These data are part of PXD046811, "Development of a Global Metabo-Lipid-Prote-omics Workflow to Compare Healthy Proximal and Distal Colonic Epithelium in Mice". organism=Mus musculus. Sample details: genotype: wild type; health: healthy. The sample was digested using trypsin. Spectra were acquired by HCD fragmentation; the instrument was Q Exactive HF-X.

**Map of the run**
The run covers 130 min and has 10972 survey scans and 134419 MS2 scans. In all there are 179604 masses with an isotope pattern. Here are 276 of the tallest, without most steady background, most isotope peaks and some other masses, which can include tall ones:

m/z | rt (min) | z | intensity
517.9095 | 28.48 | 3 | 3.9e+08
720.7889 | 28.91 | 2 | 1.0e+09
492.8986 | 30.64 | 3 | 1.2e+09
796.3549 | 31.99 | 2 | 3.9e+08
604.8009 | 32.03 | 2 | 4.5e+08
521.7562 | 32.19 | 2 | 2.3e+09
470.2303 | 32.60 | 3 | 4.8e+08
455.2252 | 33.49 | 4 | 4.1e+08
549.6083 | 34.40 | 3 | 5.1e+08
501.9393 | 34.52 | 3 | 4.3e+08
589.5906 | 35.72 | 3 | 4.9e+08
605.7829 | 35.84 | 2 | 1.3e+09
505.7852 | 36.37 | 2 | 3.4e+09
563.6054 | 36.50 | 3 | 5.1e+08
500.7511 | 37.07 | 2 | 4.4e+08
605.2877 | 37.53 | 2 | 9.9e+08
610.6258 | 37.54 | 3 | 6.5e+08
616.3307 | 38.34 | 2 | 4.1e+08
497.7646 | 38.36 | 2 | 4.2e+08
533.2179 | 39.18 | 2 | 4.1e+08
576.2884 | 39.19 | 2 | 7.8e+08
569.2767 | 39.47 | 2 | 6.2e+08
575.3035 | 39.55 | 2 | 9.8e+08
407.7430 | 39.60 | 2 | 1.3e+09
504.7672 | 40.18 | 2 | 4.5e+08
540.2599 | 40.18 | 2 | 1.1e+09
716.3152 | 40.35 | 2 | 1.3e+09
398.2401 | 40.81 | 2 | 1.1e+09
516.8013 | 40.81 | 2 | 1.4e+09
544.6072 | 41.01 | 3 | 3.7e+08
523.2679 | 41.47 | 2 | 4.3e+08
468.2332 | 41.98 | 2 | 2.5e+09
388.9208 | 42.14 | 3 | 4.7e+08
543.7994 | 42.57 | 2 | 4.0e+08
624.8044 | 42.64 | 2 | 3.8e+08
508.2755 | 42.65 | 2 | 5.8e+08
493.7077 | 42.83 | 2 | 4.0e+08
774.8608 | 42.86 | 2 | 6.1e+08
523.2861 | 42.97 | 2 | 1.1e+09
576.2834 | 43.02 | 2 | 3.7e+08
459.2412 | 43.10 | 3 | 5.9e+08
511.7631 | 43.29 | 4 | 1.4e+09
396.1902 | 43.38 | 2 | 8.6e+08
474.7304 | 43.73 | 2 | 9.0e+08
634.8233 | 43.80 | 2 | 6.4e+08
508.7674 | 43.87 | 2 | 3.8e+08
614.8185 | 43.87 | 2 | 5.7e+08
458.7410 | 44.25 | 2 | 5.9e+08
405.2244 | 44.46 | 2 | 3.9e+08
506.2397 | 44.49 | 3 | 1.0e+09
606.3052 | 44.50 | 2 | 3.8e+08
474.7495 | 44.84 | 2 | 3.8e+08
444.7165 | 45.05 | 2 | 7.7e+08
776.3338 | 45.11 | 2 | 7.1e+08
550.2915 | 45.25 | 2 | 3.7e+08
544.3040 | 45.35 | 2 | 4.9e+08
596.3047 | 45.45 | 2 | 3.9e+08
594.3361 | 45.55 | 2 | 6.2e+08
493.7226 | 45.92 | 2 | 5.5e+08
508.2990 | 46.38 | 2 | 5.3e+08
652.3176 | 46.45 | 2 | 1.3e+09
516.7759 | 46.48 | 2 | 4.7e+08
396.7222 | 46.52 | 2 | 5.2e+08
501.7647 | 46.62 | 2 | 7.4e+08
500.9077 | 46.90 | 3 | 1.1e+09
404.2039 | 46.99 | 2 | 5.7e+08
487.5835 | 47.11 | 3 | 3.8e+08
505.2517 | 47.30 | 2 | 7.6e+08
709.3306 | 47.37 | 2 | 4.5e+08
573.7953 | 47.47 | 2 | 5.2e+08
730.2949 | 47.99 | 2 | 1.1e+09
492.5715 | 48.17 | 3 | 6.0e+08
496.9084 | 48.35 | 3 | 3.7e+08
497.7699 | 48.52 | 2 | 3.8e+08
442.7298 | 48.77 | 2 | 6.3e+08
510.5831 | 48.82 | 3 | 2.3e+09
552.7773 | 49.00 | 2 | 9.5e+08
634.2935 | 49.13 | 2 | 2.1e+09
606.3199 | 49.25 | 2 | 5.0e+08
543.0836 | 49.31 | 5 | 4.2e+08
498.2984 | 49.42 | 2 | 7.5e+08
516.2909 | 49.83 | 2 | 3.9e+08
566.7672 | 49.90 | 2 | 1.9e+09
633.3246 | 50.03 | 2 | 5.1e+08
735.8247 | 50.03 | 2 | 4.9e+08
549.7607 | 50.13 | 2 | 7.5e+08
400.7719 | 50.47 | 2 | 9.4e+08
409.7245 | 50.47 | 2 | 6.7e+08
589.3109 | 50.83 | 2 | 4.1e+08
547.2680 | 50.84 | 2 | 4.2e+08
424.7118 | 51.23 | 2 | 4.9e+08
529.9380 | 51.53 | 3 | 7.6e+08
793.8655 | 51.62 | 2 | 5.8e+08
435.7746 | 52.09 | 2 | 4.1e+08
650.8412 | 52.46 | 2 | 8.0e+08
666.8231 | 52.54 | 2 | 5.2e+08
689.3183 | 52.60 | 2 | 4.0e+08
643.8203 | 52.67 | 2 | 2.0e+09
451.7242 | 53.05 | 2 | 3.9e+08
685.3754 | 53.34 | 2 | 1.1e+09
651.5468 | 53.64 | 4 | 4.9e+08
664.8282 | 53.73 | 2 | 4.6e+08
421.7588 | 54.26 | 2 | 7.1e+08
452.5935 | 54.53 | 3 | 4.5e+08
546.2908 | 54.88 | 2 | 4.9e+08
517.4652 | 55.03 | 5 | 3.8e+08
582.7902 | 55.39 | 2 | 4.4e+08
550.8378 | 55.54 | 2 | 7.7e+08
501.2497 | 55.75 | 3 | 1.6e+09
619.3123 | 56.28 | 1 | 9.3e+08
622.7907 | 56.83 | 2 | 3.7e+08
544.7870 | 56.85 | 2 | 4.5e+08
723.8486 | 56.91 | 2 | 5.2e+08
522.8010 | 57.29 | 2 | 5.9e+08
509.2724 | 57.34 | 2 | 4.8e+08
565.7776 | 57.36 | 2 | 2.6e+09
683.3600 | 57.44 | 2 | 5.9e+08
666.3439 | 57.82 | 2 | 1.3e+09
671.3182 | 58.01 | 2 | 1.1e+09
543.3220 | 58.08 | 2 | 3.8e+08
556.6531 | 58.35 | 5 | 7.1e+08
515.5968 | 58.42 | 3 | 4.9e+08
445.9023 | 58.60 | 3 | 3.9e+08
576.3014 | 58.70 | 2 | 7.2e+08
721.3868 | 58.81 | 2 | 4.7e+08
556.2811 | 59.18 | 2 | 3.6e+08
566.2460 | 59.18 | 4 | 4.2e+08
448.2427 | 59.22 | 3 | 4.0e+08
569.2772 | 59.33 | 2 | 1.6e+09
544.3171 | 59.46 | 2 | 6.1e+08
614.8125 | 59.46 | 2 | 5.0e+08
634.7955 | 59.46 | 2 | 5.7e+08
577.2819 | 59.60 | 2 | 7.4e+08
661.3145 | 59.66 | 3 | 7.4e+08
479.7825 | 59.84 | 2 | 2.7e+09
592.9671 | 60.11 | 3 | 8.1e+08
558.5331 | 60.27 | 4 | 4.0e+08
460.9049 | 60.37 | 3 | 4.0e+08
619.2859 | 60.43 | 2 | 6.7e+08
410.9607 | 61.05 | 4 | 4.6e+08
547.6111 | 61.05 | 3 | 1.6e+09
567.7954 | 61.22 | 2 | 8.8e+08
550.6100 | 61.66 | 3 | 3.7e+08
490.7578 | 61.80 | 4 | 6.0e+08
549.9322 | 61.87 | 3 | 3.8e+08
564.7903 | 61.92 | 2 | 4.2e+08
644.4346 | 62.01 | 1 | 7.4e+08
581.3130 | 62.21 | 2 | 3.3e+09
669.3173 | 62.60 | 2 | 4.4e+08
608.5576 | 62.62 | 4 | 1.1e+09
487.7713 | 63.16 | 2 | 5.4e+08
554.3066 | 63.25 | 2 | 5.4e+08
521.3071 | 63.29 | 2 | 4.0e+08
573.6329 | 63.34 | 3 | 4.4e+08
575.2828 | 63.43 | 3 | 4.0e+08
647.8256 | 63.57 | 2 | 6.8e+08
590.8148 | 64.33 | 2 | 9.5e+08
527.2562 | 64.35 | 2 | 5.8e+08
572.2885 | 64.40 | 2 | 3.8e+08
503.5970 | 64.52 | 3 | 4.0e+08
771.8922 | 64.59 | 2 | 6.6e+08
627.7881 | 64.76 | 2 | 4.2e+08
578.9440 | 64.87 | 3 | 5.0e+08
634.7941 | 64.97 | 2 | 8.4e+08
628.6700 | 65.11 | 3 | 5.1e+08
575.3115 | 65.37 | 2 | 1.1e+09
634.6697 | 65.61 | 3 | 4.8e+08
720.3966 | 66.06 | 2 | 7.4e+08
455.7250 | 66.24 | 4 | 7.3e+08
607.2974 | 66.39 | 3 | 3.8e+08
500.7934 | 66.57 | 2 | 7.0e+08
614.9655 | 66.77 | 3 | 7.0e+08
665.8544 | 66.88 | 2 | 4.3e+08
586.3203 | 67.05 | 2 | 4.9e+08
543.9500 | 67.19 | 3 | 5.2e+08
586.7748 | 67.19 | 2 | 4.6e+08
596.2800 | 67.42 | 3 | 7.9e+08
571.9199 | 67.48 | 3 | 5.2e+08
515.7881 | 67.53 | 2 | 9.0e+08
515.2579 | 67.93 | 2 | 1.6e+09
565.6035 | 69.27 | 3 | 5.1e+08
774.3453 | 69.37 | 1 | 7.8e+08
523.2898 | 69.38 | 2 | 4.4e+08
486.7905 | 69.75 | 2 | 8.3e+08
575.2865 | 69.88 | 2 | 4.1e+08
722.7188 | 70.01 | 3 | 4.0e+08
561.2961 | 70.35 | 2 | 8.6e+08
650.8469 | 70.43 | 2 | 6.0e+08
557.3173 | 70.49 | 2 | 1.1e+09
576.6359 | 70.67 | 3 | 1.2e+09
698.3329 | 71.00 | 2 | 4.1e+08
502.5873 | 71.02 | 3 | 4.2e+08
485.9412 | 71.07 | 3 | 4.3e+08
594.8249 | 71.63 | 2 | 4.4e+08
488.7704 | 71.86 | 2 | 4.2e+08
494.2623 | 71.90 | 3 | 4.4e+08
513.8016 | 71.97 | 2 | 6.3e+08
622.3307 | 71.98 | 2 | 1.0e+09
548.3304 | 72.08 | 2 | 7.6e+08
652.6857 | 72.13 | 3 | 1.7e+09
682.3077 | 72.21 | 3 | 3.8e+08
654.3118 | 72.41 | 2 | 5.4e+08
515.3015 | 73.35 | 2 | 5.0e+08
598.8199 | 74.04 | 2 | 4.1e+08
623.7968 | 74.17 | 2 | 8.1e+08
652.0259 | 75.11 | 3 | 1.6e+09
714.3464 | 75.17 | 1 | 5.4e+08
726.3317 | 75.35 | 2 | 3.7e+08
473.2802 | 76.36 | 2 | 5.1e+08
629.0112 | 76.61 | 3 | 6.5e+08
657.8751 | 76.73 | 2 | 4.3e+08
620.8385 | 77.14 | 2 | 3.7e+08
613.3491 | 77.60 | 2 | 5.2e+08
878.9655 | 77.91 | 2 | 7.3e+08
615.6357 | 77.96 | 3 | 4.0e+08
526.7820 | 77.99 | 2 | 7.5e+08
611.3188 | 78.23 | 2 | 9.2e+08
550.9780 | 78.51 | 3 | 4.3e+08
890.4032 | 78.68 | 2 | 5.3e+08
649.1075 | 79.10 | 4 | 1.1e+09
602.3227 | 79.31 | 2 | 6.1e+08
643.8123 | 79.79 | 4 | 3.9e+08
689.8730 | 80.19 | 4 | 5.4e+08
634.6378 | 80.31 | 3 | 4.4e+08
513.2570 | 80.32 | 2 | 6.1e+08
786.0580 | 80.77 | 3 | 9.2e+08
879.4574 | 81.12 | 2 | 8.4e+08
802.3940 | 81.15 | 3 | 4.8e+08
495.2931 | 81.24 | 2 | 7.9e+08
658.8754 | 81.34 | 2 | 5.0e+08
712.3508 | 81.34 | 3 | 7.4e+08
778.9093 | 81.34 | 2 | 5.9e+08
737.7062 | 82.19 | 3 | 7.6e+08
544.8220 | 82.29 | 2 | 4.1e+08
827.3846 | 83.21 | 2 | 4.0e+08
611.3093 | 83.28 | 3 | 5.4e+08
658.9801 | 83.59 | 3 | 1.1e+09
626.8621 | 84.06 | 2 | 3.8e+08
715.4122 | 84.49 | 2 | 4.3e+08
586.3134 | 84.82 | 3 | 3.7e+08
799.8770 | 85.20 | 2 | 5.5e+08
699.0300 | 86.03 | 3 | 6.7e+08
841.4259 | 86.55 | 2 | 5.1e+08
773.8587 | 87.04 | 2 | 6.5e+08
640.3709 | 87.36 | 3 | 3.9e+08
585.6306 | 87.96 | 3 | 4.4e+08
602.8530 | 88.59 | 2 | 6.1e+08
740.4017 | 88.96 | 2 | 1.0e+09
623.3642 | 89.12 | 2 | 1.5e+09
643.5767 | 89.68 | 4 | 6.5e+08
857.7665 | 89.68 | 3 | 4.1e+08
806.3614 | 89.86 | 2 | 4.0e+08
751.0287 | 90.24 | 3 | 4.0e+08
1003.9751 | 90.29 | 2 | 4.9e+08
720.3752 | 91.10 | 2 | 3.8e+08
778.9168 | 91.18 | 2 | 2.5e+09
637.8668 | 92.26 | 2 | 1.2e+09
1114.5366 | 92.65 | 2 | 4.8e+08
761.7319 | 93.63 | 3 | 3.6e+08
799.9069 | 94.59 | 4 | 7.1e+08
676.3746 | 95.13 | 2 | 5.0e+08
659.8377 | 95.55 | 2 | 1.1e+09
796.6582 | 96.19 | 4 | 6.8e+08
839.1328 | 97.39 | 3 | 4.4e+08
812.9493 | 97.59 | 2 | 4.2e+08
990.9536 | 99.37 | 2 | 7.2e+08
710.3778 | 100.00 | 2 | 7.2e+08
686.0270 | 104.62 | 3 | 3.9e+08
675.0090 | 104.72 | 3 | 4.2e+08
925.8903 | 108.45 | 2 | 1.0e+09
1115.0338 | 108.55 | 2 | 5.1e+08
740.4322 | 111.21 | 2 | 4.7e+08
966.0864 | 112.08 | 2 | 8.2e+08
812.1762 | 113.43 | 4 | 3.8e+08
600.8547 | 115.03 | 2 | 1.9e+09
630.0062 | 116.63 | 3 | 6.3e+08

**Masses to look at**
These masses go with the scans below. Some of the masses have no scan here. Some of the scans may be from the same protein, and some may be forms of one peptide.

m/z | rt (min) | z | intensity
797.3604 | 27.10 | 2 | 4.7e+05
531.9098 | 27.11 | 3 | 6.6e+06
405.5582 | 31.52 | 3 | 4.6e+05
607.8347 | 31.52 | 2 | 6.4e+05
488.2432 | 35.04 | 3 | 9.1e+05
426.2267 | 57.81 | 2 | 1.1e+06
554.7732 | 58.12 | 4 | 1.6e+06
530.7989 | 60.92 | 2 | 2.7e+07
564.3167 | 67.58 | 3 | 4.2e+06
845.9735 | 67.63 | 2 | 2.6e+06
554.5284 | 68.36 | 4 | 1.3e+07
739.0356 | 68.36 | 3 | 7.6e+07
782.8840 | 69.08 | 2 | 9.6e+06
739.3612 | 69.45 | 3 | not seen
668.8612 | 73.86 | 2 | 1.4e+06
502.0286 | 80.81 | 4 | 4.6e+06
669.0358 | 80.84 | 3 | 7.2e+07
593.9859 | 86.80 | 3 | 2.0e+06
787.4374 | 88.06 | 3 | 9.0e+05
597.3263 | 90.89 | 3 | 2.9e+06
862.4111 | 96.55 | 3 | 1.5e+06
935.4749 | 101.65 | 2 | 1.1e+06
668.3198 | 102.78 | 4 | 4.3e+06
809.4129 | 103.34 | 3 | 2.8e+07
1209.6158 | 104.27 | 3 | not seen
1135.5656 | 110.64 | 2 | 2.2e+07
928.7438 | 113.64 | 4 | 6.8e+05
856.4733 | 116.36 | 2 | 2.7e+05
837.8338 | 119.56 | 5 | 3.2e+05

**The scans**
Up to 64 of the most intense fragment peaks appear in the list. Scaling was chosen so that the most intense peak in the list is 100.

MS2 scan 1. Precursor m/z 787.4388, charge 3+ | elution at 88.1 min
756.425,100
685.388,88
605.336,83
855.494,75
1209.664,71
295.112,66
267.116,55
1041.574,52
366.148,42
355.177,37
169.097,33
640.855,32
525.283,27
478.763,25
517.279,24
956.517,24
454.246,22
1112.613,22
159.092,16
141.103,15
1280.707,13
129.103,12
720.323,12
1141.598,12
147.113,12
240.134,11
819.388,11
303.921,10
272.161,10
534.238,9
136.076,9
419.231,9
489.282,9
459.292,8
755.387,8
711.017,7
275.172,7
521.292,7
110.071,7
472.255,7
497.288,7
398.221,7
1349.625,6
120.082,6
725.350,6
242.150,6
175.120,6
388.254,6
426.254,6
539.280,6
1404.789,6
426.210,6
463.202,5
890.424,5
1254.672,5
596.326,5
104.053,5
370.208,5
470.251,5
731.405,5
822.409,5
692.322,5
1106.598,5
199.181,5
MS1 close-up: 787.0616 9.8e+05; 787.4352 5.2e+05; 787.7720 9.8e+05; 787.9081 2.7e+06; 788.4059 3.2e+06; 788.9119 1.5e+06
Plausible peptides:
1) KKIPFTDIYIGGAPQEVLQSR - 90%
Protein: Laminin subunit alpha-4 (Lama4, P97927)
Assigned peaks:
* 120.082 = F immonium
* 129.103 = b2++
* 136.076 = Y immonium
* 175.120 = y1+
* 470.251 = y8-NH3++
* 478.763 = y8++
* 731.405 = y6+
* 956.517 = y8+
* 1041.574 = b19-NH3++
* 1141.598 = y11+
* 1254.672 = y12+
* 1404.789 = b13+
Likely also present: MYAPAWVAPEALQK [z=2] - y1+ 147.113, y2+ 275.172, b2+ 295.112, b3+ 366.148, y3+ 388.254, y4+ 459.292, b4+ 463.202, b5+ 534.238, y6+ 685.388, b6+ 720.323, y7+ 756.425, b7+ 819.388, y8+ 855.494, b8+ 890.424, y10+ 1112.613, y11+ 1209.664, y12+ 1280.707

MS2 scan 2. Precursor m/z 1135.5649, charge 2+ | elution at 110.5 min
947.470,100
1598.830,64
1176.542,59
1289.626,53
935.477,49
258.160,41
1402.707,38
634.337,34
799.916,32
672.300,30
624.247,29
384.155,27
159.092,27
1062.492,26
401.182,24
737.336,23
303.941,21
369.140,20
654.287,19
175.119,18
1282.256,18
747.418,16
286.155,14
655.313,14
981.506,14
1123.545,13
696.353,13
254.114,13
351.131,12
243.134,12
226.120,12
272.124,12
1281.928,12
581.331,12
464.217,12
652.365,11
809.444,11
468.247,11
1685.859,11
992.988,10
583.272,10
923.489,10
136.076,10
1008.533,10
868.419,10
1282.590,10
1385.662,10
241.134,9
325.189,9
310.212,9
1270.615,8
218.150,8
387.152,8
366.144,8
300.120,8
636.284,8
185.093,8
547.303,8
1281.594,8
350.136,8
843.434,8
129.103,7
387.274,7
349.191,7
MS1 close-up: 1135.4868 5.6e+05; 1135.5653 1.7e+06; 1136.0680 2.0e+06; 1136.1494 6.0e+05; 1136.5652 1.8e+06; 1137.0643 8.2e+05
Plausible peptides:
1) WVDPSSPVLLNDPILC(cam)DMAK - 99%
Protein: Aldo-keto reductase family 1, member C19 (Akr1c19, G3X9Y6)
Assigned peaks:
* 129.103 = y1-H2O+
* 159.092 = W immonium
* 185.093 = int. PS
* 218.150 = y2+
* 254.114 = int. PSS-H2O
* 258.160 = a2+
* 272.124 = int. PSS
* 286.155 = b2+
* 300.120 = int. DPS
* 310.212 = int. PVL
* 349.191 = y3+
* 387.152 = int. DPSS
* 401.182 = b3+
* 464.217 = y4+
* 468.247 = int. PSSPV
* 581.331 = int. PSSPVL
* 624.247 = y5+
* 652.365 = int. PVLLND
* 654.287 = b6-H2O+
* 672.300 = b6+
* 737.336 = y6+
* 799.916 = y14++
* 843.434 = y15++
* 868.419 = b8+
* 935.477 = y17++
* 947.470 = y8+
* 981.506 = b9+
* 992.988 = y18++
* 1062.492 = y9+
* 1176.542 = y10+
* 1289.626 = y11+
* 1402.707 = y12+
* 1598.830 = y14+
* 1685.859 = y15+

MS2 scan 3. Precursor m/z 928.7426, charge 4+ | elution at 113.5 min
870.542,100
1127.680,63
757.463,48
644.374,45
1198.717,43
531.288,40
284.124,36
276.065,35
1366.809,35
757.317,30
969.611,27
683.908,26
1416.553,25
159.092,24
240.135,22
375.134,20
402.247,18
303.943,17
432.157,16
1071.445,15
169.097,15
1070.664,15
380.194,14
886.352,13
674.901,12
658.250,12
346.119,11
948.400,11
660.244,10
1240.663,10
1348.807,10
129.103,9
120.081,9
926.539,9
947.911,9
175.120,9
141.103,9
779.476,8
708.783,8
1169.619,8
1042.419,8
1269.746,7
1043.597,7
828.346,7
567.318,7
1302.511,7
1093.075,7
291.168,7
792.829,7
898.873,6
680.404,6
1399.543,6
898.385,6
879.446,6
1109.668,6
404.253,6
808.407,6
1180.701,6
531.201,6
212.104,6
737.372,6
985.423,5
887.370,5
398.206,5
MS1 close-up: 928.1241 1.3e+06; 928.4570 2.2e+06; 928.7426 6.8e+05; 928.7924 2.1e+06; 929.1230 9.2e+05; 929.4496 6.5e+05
Plausible peptides:
1) AFTSISLYMKPPPKPAEPTGAWVADQFVLYLGSK selected as M+2 - 90%
Protein: Laminin subunit alpha-4 (Lama4, P97927)
Assigned peaks:
* 120.081 = F immonium
* 129.103 = y1-H2O+
* 159.092 = W immonium
* 291.168 = y3+
* 404.253 = y4+
* 567.318 = y5+
* 680.404 = y6+
* 779.476 = y7+
* 926.539 = y8+
* 1093.075 = b21++
* 1169.619 = y10+
* 1240.663 = y11+

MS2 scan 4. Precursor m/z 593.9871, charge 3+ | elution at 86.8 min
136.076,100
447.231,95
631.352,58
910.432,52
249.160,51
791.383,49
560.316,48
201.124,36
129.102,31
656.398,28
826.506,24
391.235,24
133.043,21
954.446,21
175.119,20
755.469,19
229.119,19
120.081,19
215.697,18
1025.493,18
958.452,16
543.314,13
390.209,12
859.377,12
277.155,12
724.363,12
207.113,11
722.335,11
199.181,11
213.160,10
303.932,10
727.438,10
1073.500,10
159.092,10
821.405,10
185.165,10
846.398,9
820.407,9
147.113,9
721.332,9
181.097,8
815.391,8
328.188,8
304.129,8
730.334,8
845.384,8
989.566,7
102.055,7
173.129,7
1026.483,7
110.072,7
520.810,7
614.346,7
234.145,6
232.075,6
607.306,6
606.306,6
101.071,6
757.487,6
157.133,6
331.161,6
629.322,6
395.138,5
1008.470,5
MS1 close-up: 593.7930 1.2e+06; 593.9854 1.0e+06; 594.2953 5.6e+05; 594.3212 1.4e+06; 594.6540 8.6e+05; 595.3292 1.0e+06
Plausible peptides:
1) SKDIVLVAYC(cam)ALGSQR - 99%
Protein: Aldo-keto reductase family 1, member C19 (Akr1c19, G3X9Y6)
Assigned peaks:
* 101.071 = Q immonium
* 133.043 = C(cam) immonium
* 136.076 = Y immonium
* 175.119 = y1+
* 185.165 = int. IV-CO
* 201.124 = int. DI-CO
* 213.160 = int. IV
* 229.119 = int. DI
* 232.075 = int. C(cam)A
* 328.188 = int. DIV
* 331.161 = b3+
* 390.209 = y3+
* 395.138 = int. AYC(cam)
* 447.231 = y4+
* 543.314 = b5+
* 560.316 = y5+
* 631.352 = y6+
* 656.398 = b6+
* 755.469 = b7+
* 791.383 = y7+
* 826.506 = b8+
* 954.446 = y8+
* 989.566 = b9+
* 1025.493 = y9+

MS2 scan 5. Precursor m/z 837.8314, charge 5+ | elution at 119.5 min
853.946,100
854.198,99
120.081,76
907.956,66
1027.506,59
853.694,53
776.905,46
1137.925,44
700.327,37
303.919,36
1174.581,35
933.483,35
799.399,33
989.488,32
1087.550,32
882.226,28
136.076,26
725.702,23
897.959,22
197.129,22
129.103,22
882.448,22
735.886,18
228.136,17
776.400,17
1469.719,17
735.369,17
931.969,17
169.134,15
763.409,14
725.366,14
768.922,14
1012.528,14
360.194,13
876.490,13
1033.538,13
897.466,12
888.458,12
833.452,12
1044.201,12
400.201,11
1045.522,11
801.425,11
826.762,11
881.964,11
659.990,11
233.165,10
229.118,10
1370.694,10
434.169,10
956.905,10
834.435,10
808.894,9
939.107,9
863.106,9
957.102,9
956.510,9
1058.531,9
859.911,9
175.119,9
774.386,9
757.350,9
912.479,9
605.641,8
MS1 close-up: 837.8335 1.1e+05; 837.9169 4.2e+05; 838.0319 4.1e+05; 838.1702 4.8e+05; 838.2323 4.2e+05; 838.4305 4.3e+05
Plausible peptides:
1) LNDGNFIPALGFGTYKPEEVNEN(deam)KPLEAIHLALEAGFR - 20%
2) LNDGNFIPALGFGTYKPEEVN(deam)ENKPLEAIHLALEAGFR - 15%
3) LNDGNFIPALGFGTYKPEEVNENKPLEAIHLALEAGFR selected as M+1 - 5%
4) LNDGN(deam)FIPALGFGTYKPEEVNENKPLEAIHLALEAGFR - 5%
Protein: Aldo-keto reductase family 1, member C19 (Akr1c19, G3X9Y6), if the peptide is right
Assigned peaks (best match):
* 120.081 = F immonium
* 136.076 = Y immonium
* 175.119 = y1+
* 228.136 = b2+
* 757.350 = b7-NH3+
* 763.409 = y7+
* 768.922 = y14++
* 774.386 = b7+
* 834.435 = precursor-NH3^5
* 876.490 = y8+
* 881.964 = y16-NH3++
* 1044.201 = y28+++
* 1137.925 = y31+++

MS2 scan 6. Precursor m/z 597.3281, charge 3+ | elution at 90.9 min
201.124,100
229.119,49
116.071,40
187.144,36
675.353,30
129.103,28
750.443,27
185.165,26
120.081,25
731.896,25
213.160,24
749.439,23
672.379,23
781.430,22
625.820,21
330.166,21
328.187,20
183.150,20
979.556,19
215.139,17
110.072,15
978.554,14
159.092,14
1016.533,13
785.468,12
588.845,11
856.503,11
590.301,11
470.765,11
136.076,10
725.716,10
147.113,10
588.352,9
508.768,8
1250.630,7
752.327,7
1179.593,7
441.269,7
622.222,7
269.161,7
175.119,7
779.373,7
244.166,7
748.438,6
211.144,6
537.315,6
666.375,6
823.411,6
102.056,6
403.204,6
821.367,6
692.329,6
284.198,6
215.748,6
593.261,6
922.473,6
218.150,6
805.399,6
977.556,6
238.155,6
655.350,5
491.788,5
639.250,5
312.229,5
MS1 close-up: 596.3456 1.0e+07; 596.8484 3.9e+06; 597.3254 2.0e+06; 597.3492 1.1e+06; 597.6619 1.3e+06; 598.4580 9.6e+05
Plausible peptides:
1) DIVLVAYC(cam)ALGSQRPK - 99%
Protein: Aldo-keto reductase family 1, member C19 (Akr1c19, G3X9Y6)
Assigned peaks:
* 129.103 = y1-H2O+
* 136.076 = Y immonium
* 147.113 = y1+
* 185.165 = int. IV-CO
* 201.124 = a2+
* 213.160 = int. IV
* 229.119 = b2+
* 244.166 = y2+
* 284.198 = int. LVA
* 312.229 = int. VLV
* 328.187 = b3+
* 441.269 = b4+
* 508.768 = y9++
* 590.301 = y10++
* 625.820 = y11++
* 655.350 = y6-NH3+
* 672.379 = y6+
* 675.353 = y12++
* 731.896 = y13++
* 781.430 = y14++
* 785.468 = y7+
* 856.503 = y8+
* 1016.533 = y9+
* 1179.593 = y10+
* 1250.630 = y11+

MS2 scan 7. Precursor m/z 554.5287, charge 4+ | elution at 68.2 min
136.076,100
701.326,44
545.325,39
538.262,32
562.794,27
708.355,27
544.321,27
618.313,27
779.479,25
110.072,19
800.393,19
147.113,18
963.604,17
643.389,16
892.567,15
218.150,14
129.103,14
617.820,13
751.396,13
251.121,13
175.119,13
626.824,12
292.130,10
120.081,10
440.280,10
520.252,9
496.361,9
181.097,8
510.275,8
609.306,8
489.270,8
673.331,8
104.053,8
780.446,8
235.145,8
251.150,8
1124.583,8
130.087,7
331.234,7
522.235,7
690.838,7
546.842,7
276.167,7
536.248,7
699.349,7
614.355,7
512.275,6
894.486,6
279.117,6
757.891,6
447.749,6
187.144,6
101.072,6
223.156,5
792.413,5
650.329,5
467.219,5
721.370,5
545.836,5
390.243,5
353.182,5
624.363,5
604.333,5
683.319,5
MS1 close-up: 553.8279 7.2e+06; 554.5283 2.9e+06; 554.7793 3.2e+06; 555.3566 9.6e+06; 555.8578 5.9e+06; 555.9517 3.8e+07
Plausible peptides:
1) HIDTAYVYQTENHVGQAIR - 99%
Protein: Aldo-keto reductase family 1, member C19 (Akr1c19, G3X9Y6)
Assigned peaks:
* 101.072 = Q immonium
* 110.072 = H immonium
* 136.076 = Y immonium
* 175.119 = y1+
* 223.156 = a2+
* 251.150 = b2+
* 292.130 = int. YQ
* 447.749 = y8++
* 512.275 = y9++
* 520.252 = b5-H2O+
* 538.262 = b5+
* 544.321 = y5+
* 562.794 = y10++
* 617.820 = y11-H2O++
* 618.313 = y11-NH3++
* 626.824 = y11++
* 643.389 = y6+
* 673.331 = a6+
* 683.319 = b6-H2O+
* 699.349 = y12-H2O++
* 701.326 = b6+
* 708.355 = y12++
* 757.891 = y13++
* 780.446 = y7+
* 800.393 = b7+
* 894.486 = y8+
* 1124.583 = y10+

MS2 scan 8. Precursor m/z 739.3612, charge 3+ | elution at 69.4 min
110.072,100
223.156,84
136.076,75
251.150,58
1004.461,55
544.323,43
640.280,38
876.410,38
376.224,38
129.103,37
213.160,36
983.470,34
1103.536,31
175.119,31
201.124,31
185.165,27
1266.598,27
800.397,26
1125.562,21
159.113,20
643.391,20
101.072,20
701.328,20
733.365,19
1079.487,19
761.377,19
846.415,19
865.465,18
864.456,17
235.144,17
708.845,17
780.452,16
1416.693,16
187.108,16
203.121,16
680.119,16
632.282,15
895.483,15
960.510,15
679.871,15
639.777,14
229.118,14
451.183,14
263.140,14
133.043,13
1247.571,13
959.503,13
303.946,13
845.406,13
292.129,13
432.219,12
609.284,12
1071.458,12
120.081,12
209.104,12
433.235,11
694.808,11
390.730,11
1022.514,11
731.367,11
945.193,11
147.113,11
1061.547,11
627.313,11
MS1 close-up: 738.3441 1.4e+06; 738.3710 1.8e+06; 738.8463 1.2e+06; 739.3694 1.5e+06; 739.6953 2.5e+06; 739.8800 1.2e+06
Against scan 7, this peptide measures about 0.98 Da heavier. Shared peaks include scan 7's b2+, b6+, b7+, y1+, y5+, y6+ and y7+. Shifted by that mass, divided by the ion's charge: scan 7's y10+ to 1125.562, y11++ to 627.313, y12++ to 708.845.
Plausible peptides:
1) HIDTAYVYQTEN(deam)HVGQAIR - 99%
Protein: Aldo-keto reductase family 1, member C19 (Akr1c19, G3X9Y6)
Assigned peaks:
* 101.072 = Q immonium
* 110.072 = H immonium
* 136.076 = Y immonium
* 175.119 = y1+
* 201.124 = int. ID-CO
* 223.156 = a2+
* 229.118 = int. ID
* 235.144 = int. YV-CO
* 251.150 = b2+
* 263.140 = int. YV
* 292.129 = int. YQ
* 390.730 = y7++
* 451.183 = int. DTAY
* 544.323 = y5+
* 627.313 = y11++
* 643.391 = y6+
* 701.328 = b6+
* 708.845 = y12++
* 733.365 = precursor-H2O+++
* 780.452 = y7+
* 800.397 = b7+
* 895.483 = y8+
* 983.470 = y17++
* 1125.562 = y10+
* 1416.693 = y12+

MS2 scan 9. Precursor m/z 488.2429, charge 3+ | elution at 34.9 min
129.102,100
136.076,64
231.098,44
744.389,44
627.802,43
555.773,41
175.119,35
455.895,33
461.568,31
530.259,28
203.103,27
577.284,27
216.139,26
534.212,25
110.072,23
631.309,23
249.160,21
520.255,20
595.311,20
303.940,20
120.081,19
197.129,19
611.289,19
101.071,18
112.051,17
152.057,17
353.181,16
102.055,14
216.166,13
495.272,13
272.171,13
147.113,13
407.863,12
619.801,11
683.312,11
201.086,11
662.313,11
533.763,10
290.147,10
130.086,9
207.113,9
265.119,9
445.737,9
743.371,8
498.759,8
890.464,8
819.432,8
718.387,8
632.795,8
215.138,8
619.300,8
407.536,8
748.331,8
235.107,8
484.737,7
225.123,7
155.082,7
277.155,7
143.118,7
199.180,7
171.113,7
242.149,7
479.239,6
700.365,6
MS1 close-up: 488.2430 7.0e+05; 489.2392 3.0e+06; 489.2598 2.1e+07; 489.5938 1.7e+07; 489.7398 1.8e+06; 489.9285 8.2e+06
Plausible peptides:
1) (pyro)-QLQAAERGDAHQR - 99%
Protein: Laminin subunit alpha-4 (Lama4, P97927)
Assigned peaks:
* 101.071 = Q immonium
* 102.055 = E immonium
* 110.072 = H immonium
* 175.119 = y1+
* 197.129 = a2+
* 207.113 = b2-H2O+
* 225.123 = b2+
* 353.181 = b3+
* 484.737 = y8++
* 520.255 = y9++
* 555.773 = y10++
* 611.289 = y11-NH3++
* 619.801 = y11++

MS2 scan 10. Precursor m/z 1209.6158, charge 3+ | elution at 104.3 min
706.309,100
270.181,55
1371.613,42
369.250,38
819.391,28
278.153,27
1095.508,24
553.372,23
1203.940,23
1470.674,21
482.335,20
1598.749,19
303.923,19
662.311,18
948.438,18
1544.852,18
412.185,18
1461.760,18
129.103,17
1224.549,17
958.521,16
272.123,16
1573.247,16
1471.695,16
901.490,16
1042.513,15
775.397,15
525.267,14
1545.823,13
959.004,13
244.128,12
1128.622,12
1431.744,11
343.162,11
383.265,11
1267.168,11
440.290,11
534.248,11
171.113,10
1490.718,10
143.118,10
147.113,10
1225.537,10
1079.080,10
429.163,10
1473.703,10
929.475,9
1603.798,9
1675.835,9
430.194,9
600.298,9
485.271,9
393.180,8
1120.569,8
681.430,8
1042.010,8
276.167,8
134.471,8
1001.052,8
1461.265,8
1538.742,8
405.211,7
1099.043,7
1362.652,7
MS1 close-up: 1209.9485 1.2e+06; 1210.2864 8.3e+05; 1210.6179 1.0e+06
Plausible peptides:
1) GIVVLAQSYKENEIKENIQVFEFELPSEDMK - 99%
Protein: Aldo-keto reductase family 1, member C19 (Akr1c19, G3X9Y6)
Assigned peaks:
* 129.103 = y1-H2O+
* 143.118 = a2+
* 147.113 = y1+
* 171.113 = b2+
* 270.181 = b3+
* 278.153 = y2+
* 369.250 = b4+
* 383.265 = int. VVLA
* 393.180 = y3+
* 429.163 = int. PSED
* 482.335 = b5+
* 485.271 = int. NEIK
* 553.372 = b6+
* 681.430 = b7+
* 706.309 = y6+
* 819.391 = y7+
* 901.490 = b16++
* 948.438 = y8+
* 958.521 = b17++
* 1042.010 = y17++
* 1042.513 = y17++ isotope
* 1079.080 = b19++
* 1095.508 = y9+
* 1128.622 = b20++
* 1203.940 = precursor-NH3+++
* 1224.549 = y10+
* 1371.613 = y11+
* 1431.744 = b13+
* 1461.265 = b25++
* 1461.760 = b25++ isotope
* 1470.674 = y12+
* 1473.703 = y24++
* 1544.852 = b14+
* 1573.247 = y26++
* 1598.749 = y13+

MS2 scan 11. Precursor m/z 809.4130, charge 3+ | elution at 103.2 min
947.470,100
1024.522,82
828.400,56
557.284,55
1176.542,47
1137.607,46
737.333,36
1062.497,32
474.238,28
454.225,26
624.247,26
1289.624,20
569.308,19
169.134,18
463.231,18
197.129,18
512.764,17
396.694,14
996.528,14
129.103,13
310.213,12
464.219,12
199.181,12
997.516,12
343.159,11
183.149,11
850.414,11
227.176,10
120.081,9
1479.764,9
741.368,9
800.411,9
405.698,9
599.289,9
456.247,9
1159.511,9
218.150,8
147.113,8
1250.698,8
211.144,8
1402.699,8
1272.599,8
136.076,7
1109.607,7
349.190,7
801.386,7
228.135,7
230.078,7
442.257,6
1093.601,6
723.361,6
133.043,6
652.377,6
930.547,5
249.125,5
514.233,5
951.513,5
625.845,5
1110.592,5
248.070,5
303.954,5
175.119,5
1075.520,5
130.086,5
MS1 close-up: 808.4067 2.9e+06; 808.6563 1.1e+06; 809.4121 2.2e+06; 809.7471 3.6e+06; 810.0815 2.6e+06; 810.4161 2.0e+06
Against scan 2, the neutral mass is about 156.10 Da heavier. The peaks in common include that scan's y4+, y5+, y6+, y8+, y9+, y10+, y11+ and y12+. Moved by the same mass: scan 2's b2+ to 442.257 (b3+ here), b3+ to 557.284 (b4+ here), b6+ to 828.400 (b7+ here), b8+ to 1024.522 (b9+ here), b9+ to 1137.607 (b10+ here).
Plausible peptides:
1) RWVDPSSPVLLNDPILC(cam)DMAK - 99%
Protein: Aldo-keto reductase family 1, member C19 (Akr1c19, G3X9Y6)
Assigned peaks:
* 129.103 = y1-H2O+
* 130.086 = y1-NH3+
* 133.043 = C(cam) immonium
* 147.113 = y1+
* 169.134 = int. PV-CO
* 183.149 = int. PI-CO
* 197.129 = int. PV
* 199.181 = int. LL-CO
* 211.144 = int. PI
* 218.150 = y2+
* 227.176 = int. LL
* 228.135 = int. LN
* 230.078 = int. ND
* 310.213 = int. PVL
* 343.159 = int. LND
* 349.190 = y3+
* 405.698 = b7-H2O++
* 442.257 = b3+
* 454.225 = b8-H2O++
* 456.247 = int. LLND
* 463.231 = b8++
* 464.219 = y4+
* 474.238 = y8++
* 512.764 = b9++
* 557.284 = b4+
* 569.308 = b10++
* 599.289 = int. PILC(cam)D
* 624.247 = y5+
* 625.845 = b11++
* 723.361 = b6-H2O+
* 737.333 = y6+
* 741.368 = b6+
* 800.411 = a7+
* 828.400 = b7+
* 850.414 = y7+
* 947.470 = y8+
* 996.528 = a9+
* 1024.522 = b9+
* 1062.497 = y9+
* 1109.607 = a10+
* 1137.607 = b10+
* 1159.511 = y10-NH3+
* 1176.542 = y10+
* 1250.698 = b11+
* 1272.599 = y11-NH3+
* 1289.624 = y11+
* 1402.699 = y12+
* 1479.764 = b13+

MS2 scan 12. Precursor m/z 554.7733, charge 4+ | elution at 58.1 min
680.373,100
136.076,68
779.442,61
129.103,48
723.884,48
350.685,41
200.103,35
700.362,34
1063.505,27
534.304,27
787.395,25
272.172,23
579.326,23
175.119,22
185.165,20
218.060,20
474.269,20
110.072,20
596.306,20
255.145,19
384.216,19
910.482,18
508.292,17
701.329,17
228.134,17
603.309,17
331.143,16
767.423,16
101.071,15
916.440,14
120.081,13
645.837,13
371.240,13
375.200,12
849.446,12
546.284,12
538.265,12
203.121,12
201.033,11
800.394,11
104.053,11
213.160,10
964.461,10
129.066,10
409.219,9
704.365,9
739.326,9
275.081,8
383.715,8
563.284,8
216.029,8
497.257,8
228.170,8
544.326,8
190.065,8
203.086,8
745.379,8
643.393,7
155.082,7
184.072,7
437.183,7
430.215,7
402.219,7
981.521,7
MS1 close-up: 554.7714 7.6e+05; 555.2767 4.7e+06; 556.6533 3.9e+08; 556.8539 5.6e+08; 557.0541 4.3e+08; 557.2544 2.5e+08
The same neutral mass as scan 8, in a different charge state, but 11 min earlier. Recurring here: scan 8's b6+, b7+, y1+, y5+ and y6+.
Plausible peptides:
1) HIDTAYVYQTEN(deam)HVGQAIR - 70%
Protein: Aldo-keto reductase family 1, member C19 (Akr1c19, G3X9Y6), if the peptide is right
Assigned peaks:
* 101.071 = Q immonium
* 110.072 = H immonium
* 136.076 = Y immonium
* 175.119 = y1+
* 538.265 = b5+
* 544.326 = y5+
* 563.284 = y10++
* 643.393 = y6+
* 701.329 = b6+
* 800.394 = b7+

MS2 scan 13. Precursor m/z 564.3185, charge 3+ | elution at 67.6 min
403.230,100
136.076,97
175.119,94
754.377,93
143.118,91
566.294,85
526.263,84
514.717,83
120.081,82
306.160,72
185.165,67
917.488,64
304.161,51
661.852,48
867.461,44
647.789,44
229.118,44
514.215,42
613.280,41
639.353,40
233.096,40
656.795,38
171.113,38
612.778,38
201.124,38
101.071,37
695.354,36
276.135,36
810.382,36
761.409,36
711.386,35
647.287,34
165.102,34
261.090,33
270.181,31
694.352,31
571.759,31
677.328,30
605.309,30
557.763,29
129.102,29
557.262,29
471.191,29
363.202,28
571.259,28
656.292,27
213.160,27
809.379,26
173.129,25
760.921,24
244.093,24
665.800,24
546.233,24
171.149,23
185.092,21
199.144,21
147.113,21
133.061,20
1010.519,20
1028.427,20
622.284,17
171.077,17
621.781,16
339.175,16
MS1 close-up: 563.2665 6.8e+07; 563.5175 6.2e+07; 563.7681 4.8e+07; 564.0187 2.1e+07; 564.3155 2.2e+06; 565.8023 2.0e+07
Against scan 10, the neutral mass is about 1935.89 Da lighter. Recurring here: scan 10's b2+, b3+ and y1+. Shifted by that mass, divided by the ion's charge: that scan's y26++ to 605.309 (y10++ here).
Plausible peptides:
1) GIVVLAQSYKENEIK - 90%
Protein: Aldo-keto reductase family 1, member C19 (Akr1c19, G3X9Y6)
Assigned peaks:
* 101.071 = Q immonium
* 129.102 = y1-H2O+
* 136.076 = Y immonium
* 143.118 = a2+
* 147.113 = y1+
* 171.113 = b2+
* 270.181 = b3+
* 605.309 = y10++
* 661.852 = y11++
* 711.386 = y12++
* 760.921 = y13++
* 1010.519 = y8+
Likely also present: FQSSHHSTDITSLDQYVER [z=4] - y1+ 175.119, b2+ 276.135, y2+ 304.161, y3+ 403.230, y4+ 566.294, y5+ 694.352, y6+ 809.379

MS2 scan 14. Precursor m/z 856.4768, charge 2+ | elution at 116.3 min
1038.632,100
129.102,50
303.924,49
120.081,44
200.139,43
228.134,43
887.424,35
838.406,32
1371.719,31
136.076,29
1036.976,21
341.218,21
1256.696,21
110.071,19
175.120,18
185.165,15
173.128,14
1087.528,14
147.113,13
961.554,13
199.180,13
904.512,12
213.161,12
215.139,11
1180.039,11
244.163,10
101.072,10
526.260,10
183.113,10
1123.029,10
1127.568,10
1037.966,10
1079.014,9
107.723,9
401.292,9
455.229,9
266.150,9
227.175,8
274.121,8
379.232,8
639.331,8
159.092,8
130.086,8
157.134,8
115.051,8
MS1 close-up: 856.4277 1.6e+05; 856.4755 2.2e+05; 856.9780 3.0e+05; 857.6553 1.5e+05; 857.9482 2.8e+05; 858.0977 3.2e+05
Plausible peptides:
1) NLLDSMPQDAIILLR - 90%
Protein: Protein O-mannosyl-transferase TMEM260 (Tmem260, Q8BMD6)
Assigned peaks:
* 101.072 = Q immonium
* 175.120 = y1+
* 200.139 = a2+
* 228.134 = b2+
* 341.218 = b3+
* 401.292 = y3+
* 526.260 = b5-NH3+
* 1038.632 = y9+
* 1256.696 = y11+
* 1371.719 = y12+

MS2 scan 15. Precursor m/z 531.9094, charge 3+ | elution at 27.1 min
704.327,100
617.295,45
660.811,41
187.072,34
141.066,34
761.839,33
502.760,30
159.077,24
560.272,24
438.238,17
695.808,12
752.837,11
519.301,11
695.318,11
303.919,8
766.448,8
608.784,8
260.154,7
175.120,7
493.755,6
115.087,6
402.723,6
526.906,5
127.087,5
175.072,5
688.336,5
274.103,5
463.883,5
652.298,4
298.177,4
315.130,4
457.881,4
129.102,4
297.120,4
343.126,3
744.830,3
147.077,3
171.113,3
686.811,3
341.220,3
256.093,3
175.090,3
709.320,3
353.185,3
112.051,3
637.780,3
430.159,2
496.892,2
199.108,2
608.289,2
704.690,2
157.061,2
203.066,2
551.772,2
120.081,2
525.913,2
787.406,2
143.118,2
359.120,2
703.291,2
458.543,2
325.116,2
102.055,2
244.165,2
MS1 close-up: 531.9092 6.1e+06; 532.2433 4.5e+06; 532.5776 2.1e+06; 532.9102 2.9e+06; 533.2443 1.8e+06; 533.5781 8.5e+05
Plausible peptides:
1) ADSSNDEAVADTSRR - 99%
Protein: Laminin subunit alpha-4 (Lama4, P97927)
Assigned peaks:
* 102.055 = E immonium
* 143.118 = int. AV-CO
* 147.077 = int. SS-CO
* 157.061 = int. SS-H2O
* 159.077 = a2+
* 171.113 = int. AV
* 175.072 = int. SS
* 175.120 = y1+
* 187.072 = b2+
* 203.066 = int. DS
* 256.093 = b3-H2O+
* 260.154 = y4++
* 274.103 = b3+
* 343.126 = b4-H2O+
* 353.185 = y6++
* 359.120 = int. NDE
* 402.723 = y7++
* 430.159 = int. NDEA
* 438.238 = y8++
* 493.755 = y9-H2O++
* 502.760 = y9++
* 519.301 = y4+
* 560.272 = y10++
* 608.289 = y11-H2O++
* 608.784 = y11-NH3++
* 617.295 = y11++
* 652.298 = y12-NH3++
* 660.811 = y12++
* 688.336 = y6-NH3+
* 695.318 = y13-H2O++
* 695.808 = y13-NH3++
* 704.327 = y13++
* 752.837 = y14-H2O++
* 761.839 = y14++
* 787.406 = y7-NH3+

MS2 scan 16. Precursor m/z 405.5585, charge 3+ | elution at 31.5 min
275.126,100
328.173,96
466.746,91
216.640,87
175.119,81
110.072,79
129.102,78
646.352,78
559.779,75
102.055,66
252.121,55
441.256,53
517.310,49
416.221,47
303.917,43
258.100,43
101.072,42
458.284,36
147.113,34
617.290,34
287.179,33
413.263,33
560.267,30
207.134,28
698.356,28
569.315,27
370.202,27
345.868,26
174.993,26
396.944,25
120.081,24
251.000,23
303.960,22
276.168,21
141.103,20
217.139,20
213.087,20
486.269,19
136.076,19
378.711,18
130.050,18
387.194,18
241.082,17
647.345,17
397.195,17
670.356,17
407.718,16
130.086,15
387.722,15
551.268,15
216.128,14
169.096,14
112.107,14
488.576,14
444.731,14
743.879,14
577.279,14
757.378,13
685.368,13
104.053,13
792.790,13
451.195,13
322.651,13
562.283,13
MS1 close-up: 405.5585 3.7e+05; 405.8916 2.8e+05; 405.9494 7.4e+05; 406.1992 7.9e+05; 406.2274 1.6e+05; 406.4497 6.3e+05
Plausible peptides:
1) RGNIQEIQTR - 99%
Protein: Ribosome-releasing factor 2, mitochondrial (Gfm2, Q8R2Q4)
Assigned peaks:
* 101.072 = Q immonium
* 102.055 = E immonium
* 175.119 = y1+
* 276.168 = y2+
* 328.173 = b3+
* 387.194 = y3-NH3+
* 413.263 = a4+
* 441.256 = b4+
* 517.310 = y4+
* 569.315 = b5+
* 646.352 = y5+
* 698.356 = b6+
* 757.378 = y6-NH3+

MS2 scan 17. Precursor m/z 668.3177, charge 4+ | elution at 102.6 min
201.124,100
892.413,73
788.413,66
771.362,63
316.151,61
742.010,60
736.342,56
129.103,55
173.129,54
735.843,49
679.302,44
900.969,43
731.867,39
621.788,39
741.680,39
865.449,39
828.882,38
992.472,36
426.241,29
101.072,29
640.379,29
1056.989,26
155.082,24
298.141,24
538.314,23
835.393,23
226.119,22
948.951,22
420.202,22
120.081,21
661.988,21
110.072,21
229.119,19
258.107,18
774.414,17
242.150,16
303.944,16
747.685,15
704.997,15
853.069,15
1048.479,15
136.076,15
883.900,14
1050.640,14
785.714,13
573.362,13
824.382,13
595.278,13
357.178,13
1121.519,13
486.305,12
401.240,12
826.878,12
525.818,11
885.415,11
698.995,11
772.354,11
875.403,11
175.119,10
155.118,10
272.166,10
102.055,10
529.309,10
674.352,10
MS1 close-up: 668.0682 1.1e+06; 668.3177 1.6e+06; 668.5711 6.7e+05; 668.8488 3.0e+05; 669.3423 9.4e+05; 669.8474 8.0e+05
Plausible peptides:
1) LSDLQ(deam)ESINQALDHVRDAEDMNR - 70%
2) LSDLQESINQALDHVRDAEDMNR selected as M+1 - 25%
Either deamidation, or the instrument picked a heavier isotope.
Protein: Laminin subunit alpha-4 (Lama4, P97927)
Assigned peaks (best match):
* 101.072 = Q immonium
* 102.055 = E immonium
* 110.072 = H immonium
* 173.129 = a2+
* 175.119 = y1+
* 201.124 = b2+
* 229.119 = int. DL
* 298.141 = b3-H2O+
* 316.151 = b3+
* 420.202 = y3+
* 595.278 = y15+++
* 621.788 = y10++
* 661.988 = y17+++
* 679.302 = y11++
* 704.997 = y18+++
* 735.843 = y12++
* 736.342 = y12++ isotope
* 771.362 = y13++
* 785.714 = y20+++
* 826.878 = y14-NH3++
* 835.393 = y14++
* 883.900 = y15-NH3++
* 892.413 = y15++
* 948.951 = y16++
* 992.472 = y17++
* 1048.479 = y18-NH3++
* 1056.989 = y18++
* 1121.519 = y19++

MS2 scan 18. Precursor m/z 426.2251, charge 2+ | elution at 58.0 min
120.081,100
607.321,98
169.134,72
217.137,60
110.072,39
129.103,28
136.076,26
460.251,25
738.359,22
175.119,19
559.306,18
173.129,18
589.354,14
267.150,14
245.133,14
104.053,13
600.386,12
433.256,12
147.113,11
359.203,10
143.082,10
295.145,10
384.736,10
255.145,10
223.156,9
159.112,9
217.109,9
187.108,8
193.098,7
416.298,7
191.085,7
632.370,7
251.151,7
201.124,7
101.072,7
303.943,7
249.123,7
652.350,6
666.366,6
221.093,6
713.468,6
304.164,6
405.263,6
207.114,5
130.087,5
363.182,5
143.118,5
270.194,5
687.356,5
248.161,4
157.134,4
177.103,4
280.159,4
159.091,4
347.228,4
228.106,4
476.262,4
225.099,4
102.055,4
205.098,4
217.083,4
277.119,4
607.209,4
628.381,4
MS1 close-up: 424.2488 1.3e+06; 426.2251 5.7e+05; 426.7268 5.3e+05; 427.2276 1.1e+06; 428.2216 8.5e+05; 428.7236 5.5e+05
Plausible peptides:
1) LMFTSPR - 99%
Protein: GRIP domain-containing protein (Golga4, Q3UYD1)
Assigned peaks:
* 104.053 = M immonium
* 120.081 = F immonium
* 175.119 = y1+
* 217.137 = a2+
* 245.133 = b2+
* 249.123 = int. FT
* 255.145 = y2-NH3+
* 304.164 = y5++
* 359.203 = y3+
* 460.251 = y4+
* 607.321 = y5+
* 738.359 = y6+

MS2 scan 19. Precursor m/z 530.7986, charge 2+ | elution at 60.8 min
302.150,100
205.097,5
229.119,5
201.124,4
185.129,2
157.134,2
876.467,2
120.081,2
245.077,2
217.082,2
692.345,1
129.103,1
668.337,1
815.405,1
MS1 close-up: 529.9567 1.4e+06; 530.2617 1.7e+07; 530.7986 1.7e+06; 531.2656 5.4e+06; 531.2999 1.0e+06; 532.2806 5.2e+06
Plausible peptides:
1) LAALSIEESK - 60%
Protein: Laminin subunit alpha-4 (Lama4, P97927), if the peptide is right
Assigned peaks:
* 129.103 = y1-H2O+
* 157.134 = a2+
* 185.129 = b2+
* 692.345 = y6+
* 876.467 = y8+

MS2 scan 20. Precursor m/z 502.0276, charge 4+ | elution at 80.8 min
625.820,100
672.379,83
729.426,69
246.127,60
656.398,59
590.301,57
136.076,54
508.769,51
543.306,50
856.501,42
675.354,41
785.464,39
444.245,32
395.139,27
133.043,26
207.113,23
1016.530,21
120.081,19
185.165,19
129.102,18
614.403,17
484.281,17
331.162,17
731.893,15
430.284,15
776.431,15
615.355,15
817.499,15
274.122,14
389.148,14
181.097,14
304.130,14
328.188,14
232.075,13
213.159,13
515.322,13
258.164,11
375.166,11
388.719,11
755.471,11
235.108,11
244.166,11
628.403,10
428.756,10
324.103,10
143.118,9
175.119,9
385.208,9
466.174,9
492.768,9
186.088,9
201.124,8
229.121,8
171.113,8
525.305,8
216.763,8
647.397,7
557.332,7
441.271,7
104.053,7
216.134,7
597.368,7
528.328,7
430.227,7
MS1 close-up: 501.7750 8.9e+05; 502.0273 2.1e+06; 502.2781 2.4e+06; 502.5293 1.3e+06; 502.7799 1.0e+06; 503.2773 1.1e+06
Against scan 6, this peptide measures about 215.12 Da heavier. The peaks in common include scan 6's y7+, y8+, y9+, y9++, y10++, y11++, y12++ and y13++. Shifted by that mass: scan 6's b2+ to 444.245 (b4+ here), b4+ to 656.398 (b6+ here).
Plausible peptides:
1) SKDIVLVAYC(cam)ALGSQRPK - 99%
Protein: Aldo-keto reductase family 1, member C19 (Akr1c19, G3X9Y6)
Assigned peaks:
* 129.102 = y1-H2O+
* 133.043 = C(cam) immonium
* 136.076 = Y immonium
* 143.118 = int. VA-CO
* 171.113 = int. VA
* 185.165 = int. IV-CO
* 207.113 = int. AY-CO
* 213.159 = int. IV
* 216.134 = b2+
* 232.075 = int. C(cam)A
* 235.108 = int. AY
* 244.166 = y2+
* 324.103 = int. YC(cam)
* 328.188 = int. DIV
* 331.162 = b3+
* 395.139 = int. AYC(cam)
* 428.756 = y8++
* 441.271 = int. DIVL
* 444.245 = b4+
* 466.174 = int. AYC(cam)A
* 508.769 = y9++
* 525.305 = b5-H2O+
* 528.328 = y4+
* 590.301 = y10++
* 615.355 = y5+
* 625.820 = y11++
* 628.403 = a6+
* 656.398 = b6+
* 672.379 = y6+
* 675.354 = y12++
* 731.893 = y13++
* 755.471 = b7+
* 785.464 = y7+
* 856.501 = y8+
* 1016.530 = y9+

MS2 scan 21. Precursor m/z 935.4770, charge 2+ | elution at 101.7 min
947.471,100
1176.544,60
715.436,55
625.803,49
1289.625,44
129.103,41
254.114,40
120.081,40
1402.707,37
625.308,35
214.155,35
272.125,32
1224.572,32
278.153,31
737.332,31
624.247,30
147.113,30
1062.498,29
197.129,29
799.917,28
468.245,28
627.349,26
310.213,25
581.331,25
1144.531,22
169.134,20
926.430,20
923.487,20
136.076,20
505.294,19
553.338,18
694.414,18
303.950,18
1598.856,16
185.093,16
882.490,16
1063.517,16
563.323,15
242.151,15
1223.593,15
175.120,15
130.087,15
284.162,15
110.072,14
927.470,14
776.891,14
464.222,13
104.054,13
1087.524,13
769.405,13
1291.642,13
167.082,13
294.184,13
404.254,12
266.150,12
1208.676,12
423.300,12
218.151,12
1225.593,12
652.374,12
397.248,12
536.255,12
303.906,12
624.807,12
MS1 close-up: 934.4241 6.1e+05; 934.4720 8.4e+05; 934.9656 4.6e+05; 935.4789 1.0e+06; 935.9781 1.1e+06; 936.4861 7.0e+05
Compared with scan 2, this peptide measures about 400.18 Da lighter. The peaks in common include that scan's y5+, y6+, y8+, y9+, y10+, y11+, y12+ and y14++. Moved by the same mass: scan 2's b6+ to 272.125 (b3+ here), b8+ to 468.245 (b5+ here), b9+ to 581.331 (b6+ here).
Plausible peptides:
1) PSSPVLLNDPILC(cam)DMAK - 99%
Protein: Aldo-keto reductase family 1, member C19 (Akr1c19, G3X9Y6)
Assigned peaks:
* 104.054 = M immonium
* 129.103 = y1-H2O+
* 130.087 = y1-NH3+
* 147.113 = y1+
* 167.082 = b2-H2O+
* 169.134 = int. PV-CO
* 185.093 = b2+
* 197.129 = int. PV
* 218.151 = y2+
* 254.114 = b3-H2O+
* 266.150 = int. SPV-H2O
* 272.125 = b3+
* 284.162 = int. SPV
* 310.213 = int. PVL
* 397.248 = int. SPVL
* 423.300 = int. PVLL
* 464.222 = y4+
* 468.245 = b5+
* 553.338 = a6+
* 563.323 = b6-H2O+
* 581.331 = b6+
* 624.247 = y5+
* 694.414 = b7+
* 737.332 = y6+
* 799.917 = y14++
* 923.487 = b9+
* 947.471 = y8+
* 1062.498 = y9+
* 1176.544 = y10+
* 1289.625 = y11+
* 1402.707 = y12+

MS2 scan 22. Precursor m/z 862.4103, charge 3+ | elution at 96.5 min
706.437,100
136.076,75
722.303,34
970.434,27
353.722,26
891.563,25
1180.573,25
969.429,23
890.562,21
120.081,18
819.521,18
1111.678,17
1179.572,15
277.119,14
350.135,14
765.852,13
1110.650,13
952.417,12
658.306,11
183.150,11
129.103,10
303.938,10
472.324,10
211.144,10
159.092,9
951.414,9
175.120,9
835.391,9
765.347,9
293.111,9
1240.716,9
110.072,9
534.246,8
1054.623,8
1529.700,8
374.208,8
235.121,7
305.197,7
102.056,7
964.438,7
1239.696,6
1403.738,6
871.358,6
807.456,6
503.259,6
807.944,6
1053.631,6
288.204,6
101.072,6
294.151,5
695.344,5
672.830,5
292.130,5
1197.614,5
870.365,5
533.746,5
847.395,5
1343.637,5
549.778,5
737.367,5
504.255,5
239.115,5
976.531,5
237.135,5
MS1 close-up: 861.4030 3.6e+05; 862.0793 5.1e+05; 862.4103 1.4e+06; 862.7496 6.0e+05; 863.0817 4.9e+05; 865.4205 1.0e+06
Plausible peptides:
1) ENEIKENIQVFEFELPSEDM(ox)K selected as M+1 - 90%
Protein: Aldo-keto reductase family 1, member C19 (Akr1c19, G3X9Y6)
Assigned peaks:
* 101.072 = Q immonium
* 102.056 = a1+
* 120.081 = F immonium
* 129.103 = y1-H2O+
* 277.119 = y2-NH3+
* 294.151 = y2+
* 549.778 = b9++
* 658.306 = y6-CH4SO+
* 722.303 = y6+
* 737.367 = b12++
* 835.391 = y7+
* 964.438 = y8+
* 1180.573 = b10-NH3+
* 1197.614 = b10+

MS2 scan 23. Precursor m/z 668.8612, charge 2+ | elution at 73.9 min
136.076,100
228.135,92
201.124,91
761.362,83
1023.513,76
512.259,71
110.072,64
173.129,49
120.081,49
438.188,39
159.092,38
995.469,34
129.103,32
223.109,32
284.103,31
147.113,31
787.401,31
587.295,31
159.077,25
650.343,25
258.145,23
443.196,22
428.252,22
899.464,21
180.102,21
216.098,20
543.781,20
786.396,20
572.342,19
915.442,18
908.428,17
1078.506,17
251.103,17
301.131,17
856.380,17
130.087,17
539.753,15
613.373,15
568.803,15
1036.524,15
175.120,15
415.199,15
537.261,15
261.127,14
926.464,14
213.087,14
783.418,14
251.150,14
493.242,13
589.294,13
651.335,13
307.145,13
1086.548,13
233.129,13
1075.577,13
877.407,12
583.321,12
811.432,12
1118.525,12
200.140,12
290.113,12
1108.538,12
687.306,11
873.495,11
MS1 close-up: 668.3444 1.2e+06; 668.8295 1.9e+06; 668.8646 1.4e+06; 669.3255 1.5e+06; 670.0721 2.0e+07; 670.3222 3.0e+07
Plausible peptides:
1) SLLPDVEGLHEK - 99%
Protein: Laminin subunit alpha-4 (Lama4, P97927)
Assigned peaks:
* 110.072 = H immonium
* 129.103 = y1-H2O+
* 130.087 = y1-NH3+
* 147.113 = y1+
* 173.129 = a2+
* 201.124 = b2+
* 258.145 = y2-H2O+
* 512.259 = y9++
* 568.803 = y10++
* 583.321 = y5+
* 926.464 = y8+
* 1023.513 = y9+
Likely also present: LNISFPATGC(cam)QK [z=2] - b2+ 228.135, b4+ 428.252, y7+ 761.362, y8+ 908.428, y9+ 995.469

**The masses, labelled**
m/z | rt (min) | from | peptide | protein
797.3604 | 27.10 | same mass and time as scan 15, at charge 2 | ADSSNDEAVADTSRR | Lama4
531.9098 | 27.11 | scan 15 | ADSSNDEAVADTSRR | Lama4
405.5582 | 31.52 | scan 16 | RGNIQEIQTR | Gfm2
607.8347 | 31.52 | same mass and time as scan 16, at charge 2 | RGNIQEIQTR | Gfm2
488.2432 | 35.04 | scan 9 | (pyro)-QLQAAERGDAHQR | Lama4
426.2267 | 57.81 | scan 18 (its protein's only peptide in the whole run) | LMFTSPR | Golga4 (rests on one peptide)
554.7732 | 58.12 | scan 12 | HIDTAYVYQTEN(deam)HVGQAIR (uncertain) | Akr1c19, if the peptide is right
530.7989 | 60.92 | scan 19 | LAALSIEESK (uncertain) | Lama4, if the peptide is right
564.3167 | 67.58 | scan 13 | GIVVLAQSYKENEIK | Akr1c19
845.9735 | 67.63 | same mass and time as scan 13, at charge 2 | GIVVLAQSYKENEIK | Akr1c19
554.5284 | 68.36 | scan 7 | HIDTAYVYQTENHVGQAIR | Akr1c19
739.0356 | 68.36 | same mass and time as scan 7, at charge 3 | HIDTAYVYQTENHVGQAIR | Akr1c19
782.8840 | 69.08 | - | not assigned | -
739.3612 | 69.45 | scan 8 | HIDTAYVYQTEN(deam)HVGQAIR | Akr1c19
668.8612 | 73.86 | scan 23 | SLLPDVEGLHEK | Lama4
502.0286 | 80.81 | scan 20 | SKDIVLVAYC(cam)ALGSQRPK | Akr1c19
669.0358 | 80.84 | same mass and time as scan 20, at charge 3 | SKDIVLVAYC(cam)ALGSQRPK | Akr1c19
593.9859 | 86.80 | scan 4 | SKDIVLVAYC(cam)ALGSQR | Akr1c19
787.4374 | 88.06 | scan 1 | KKIPFTDIYIGGAPQEVLQSR | Lama4
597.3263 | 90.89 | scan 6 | DIVLVAYC(cam)ALGSQRPK | Akr1c19
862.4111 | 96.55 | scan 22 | ENEIKENIQVFEFELPSEDM(ox)K selected as M+1 | Akr1c19
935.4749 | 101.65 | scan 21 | PSSPVLLNDPILC(cam)DMAK | Akr1c19
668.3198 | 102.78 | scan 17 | LSDLQ(deam)ESINQALDHVRDAEDMNR (uncertain) | Lama4
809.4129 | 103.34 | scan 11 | RWVDPSSPVLLNDPILC(cam)DMAK | Akr1c19
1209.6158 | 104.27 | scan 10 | GIVVLAQSYKENEIKENIQVFEFELPSEDMK | Akr1c19
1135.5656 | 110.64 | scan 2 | WVDPSSPVLLNDPILC(cam)DMAK | Akr1c19
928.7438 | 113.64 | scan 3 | AFTSISLYMKPPPKPAEPTGAWVADQFVLYLGSK selected as M+2 | Lama4
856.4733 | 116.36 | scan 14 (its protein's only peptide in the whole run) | NLLDSMPQDAIILLR | Tmem260 (rests on one peptide)
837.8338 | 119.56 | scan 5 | LNDGNFIPALGFGTYKPEEVNEN(deam)KPLEAIHLALEAGFR (only a guess) | Akr1c19, if the peptide is right

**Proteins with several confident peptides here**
- Scans 1, 3, 9, 15, 17 and 23: 6 peptides of Laminin subunit alpha-4 (Lama4, P97927). These scans cover residues 341-352, 478-500, 676-690, 711-723, 850-883 and 1161-1181 of its 1816 residues. Scan 19 may belong here too.
- Scans 2, 4, 6, 7, 8, 10, 11, 13, 20, 21 and 22: 10 peptides of Aldo-keto reductase family 1, member C19 (Akr1c19, G3X9Y6). These scans cover residues 48-66, 208-246 and 264-294 of its 323 residues. Scans 5 and 12 may belong here too.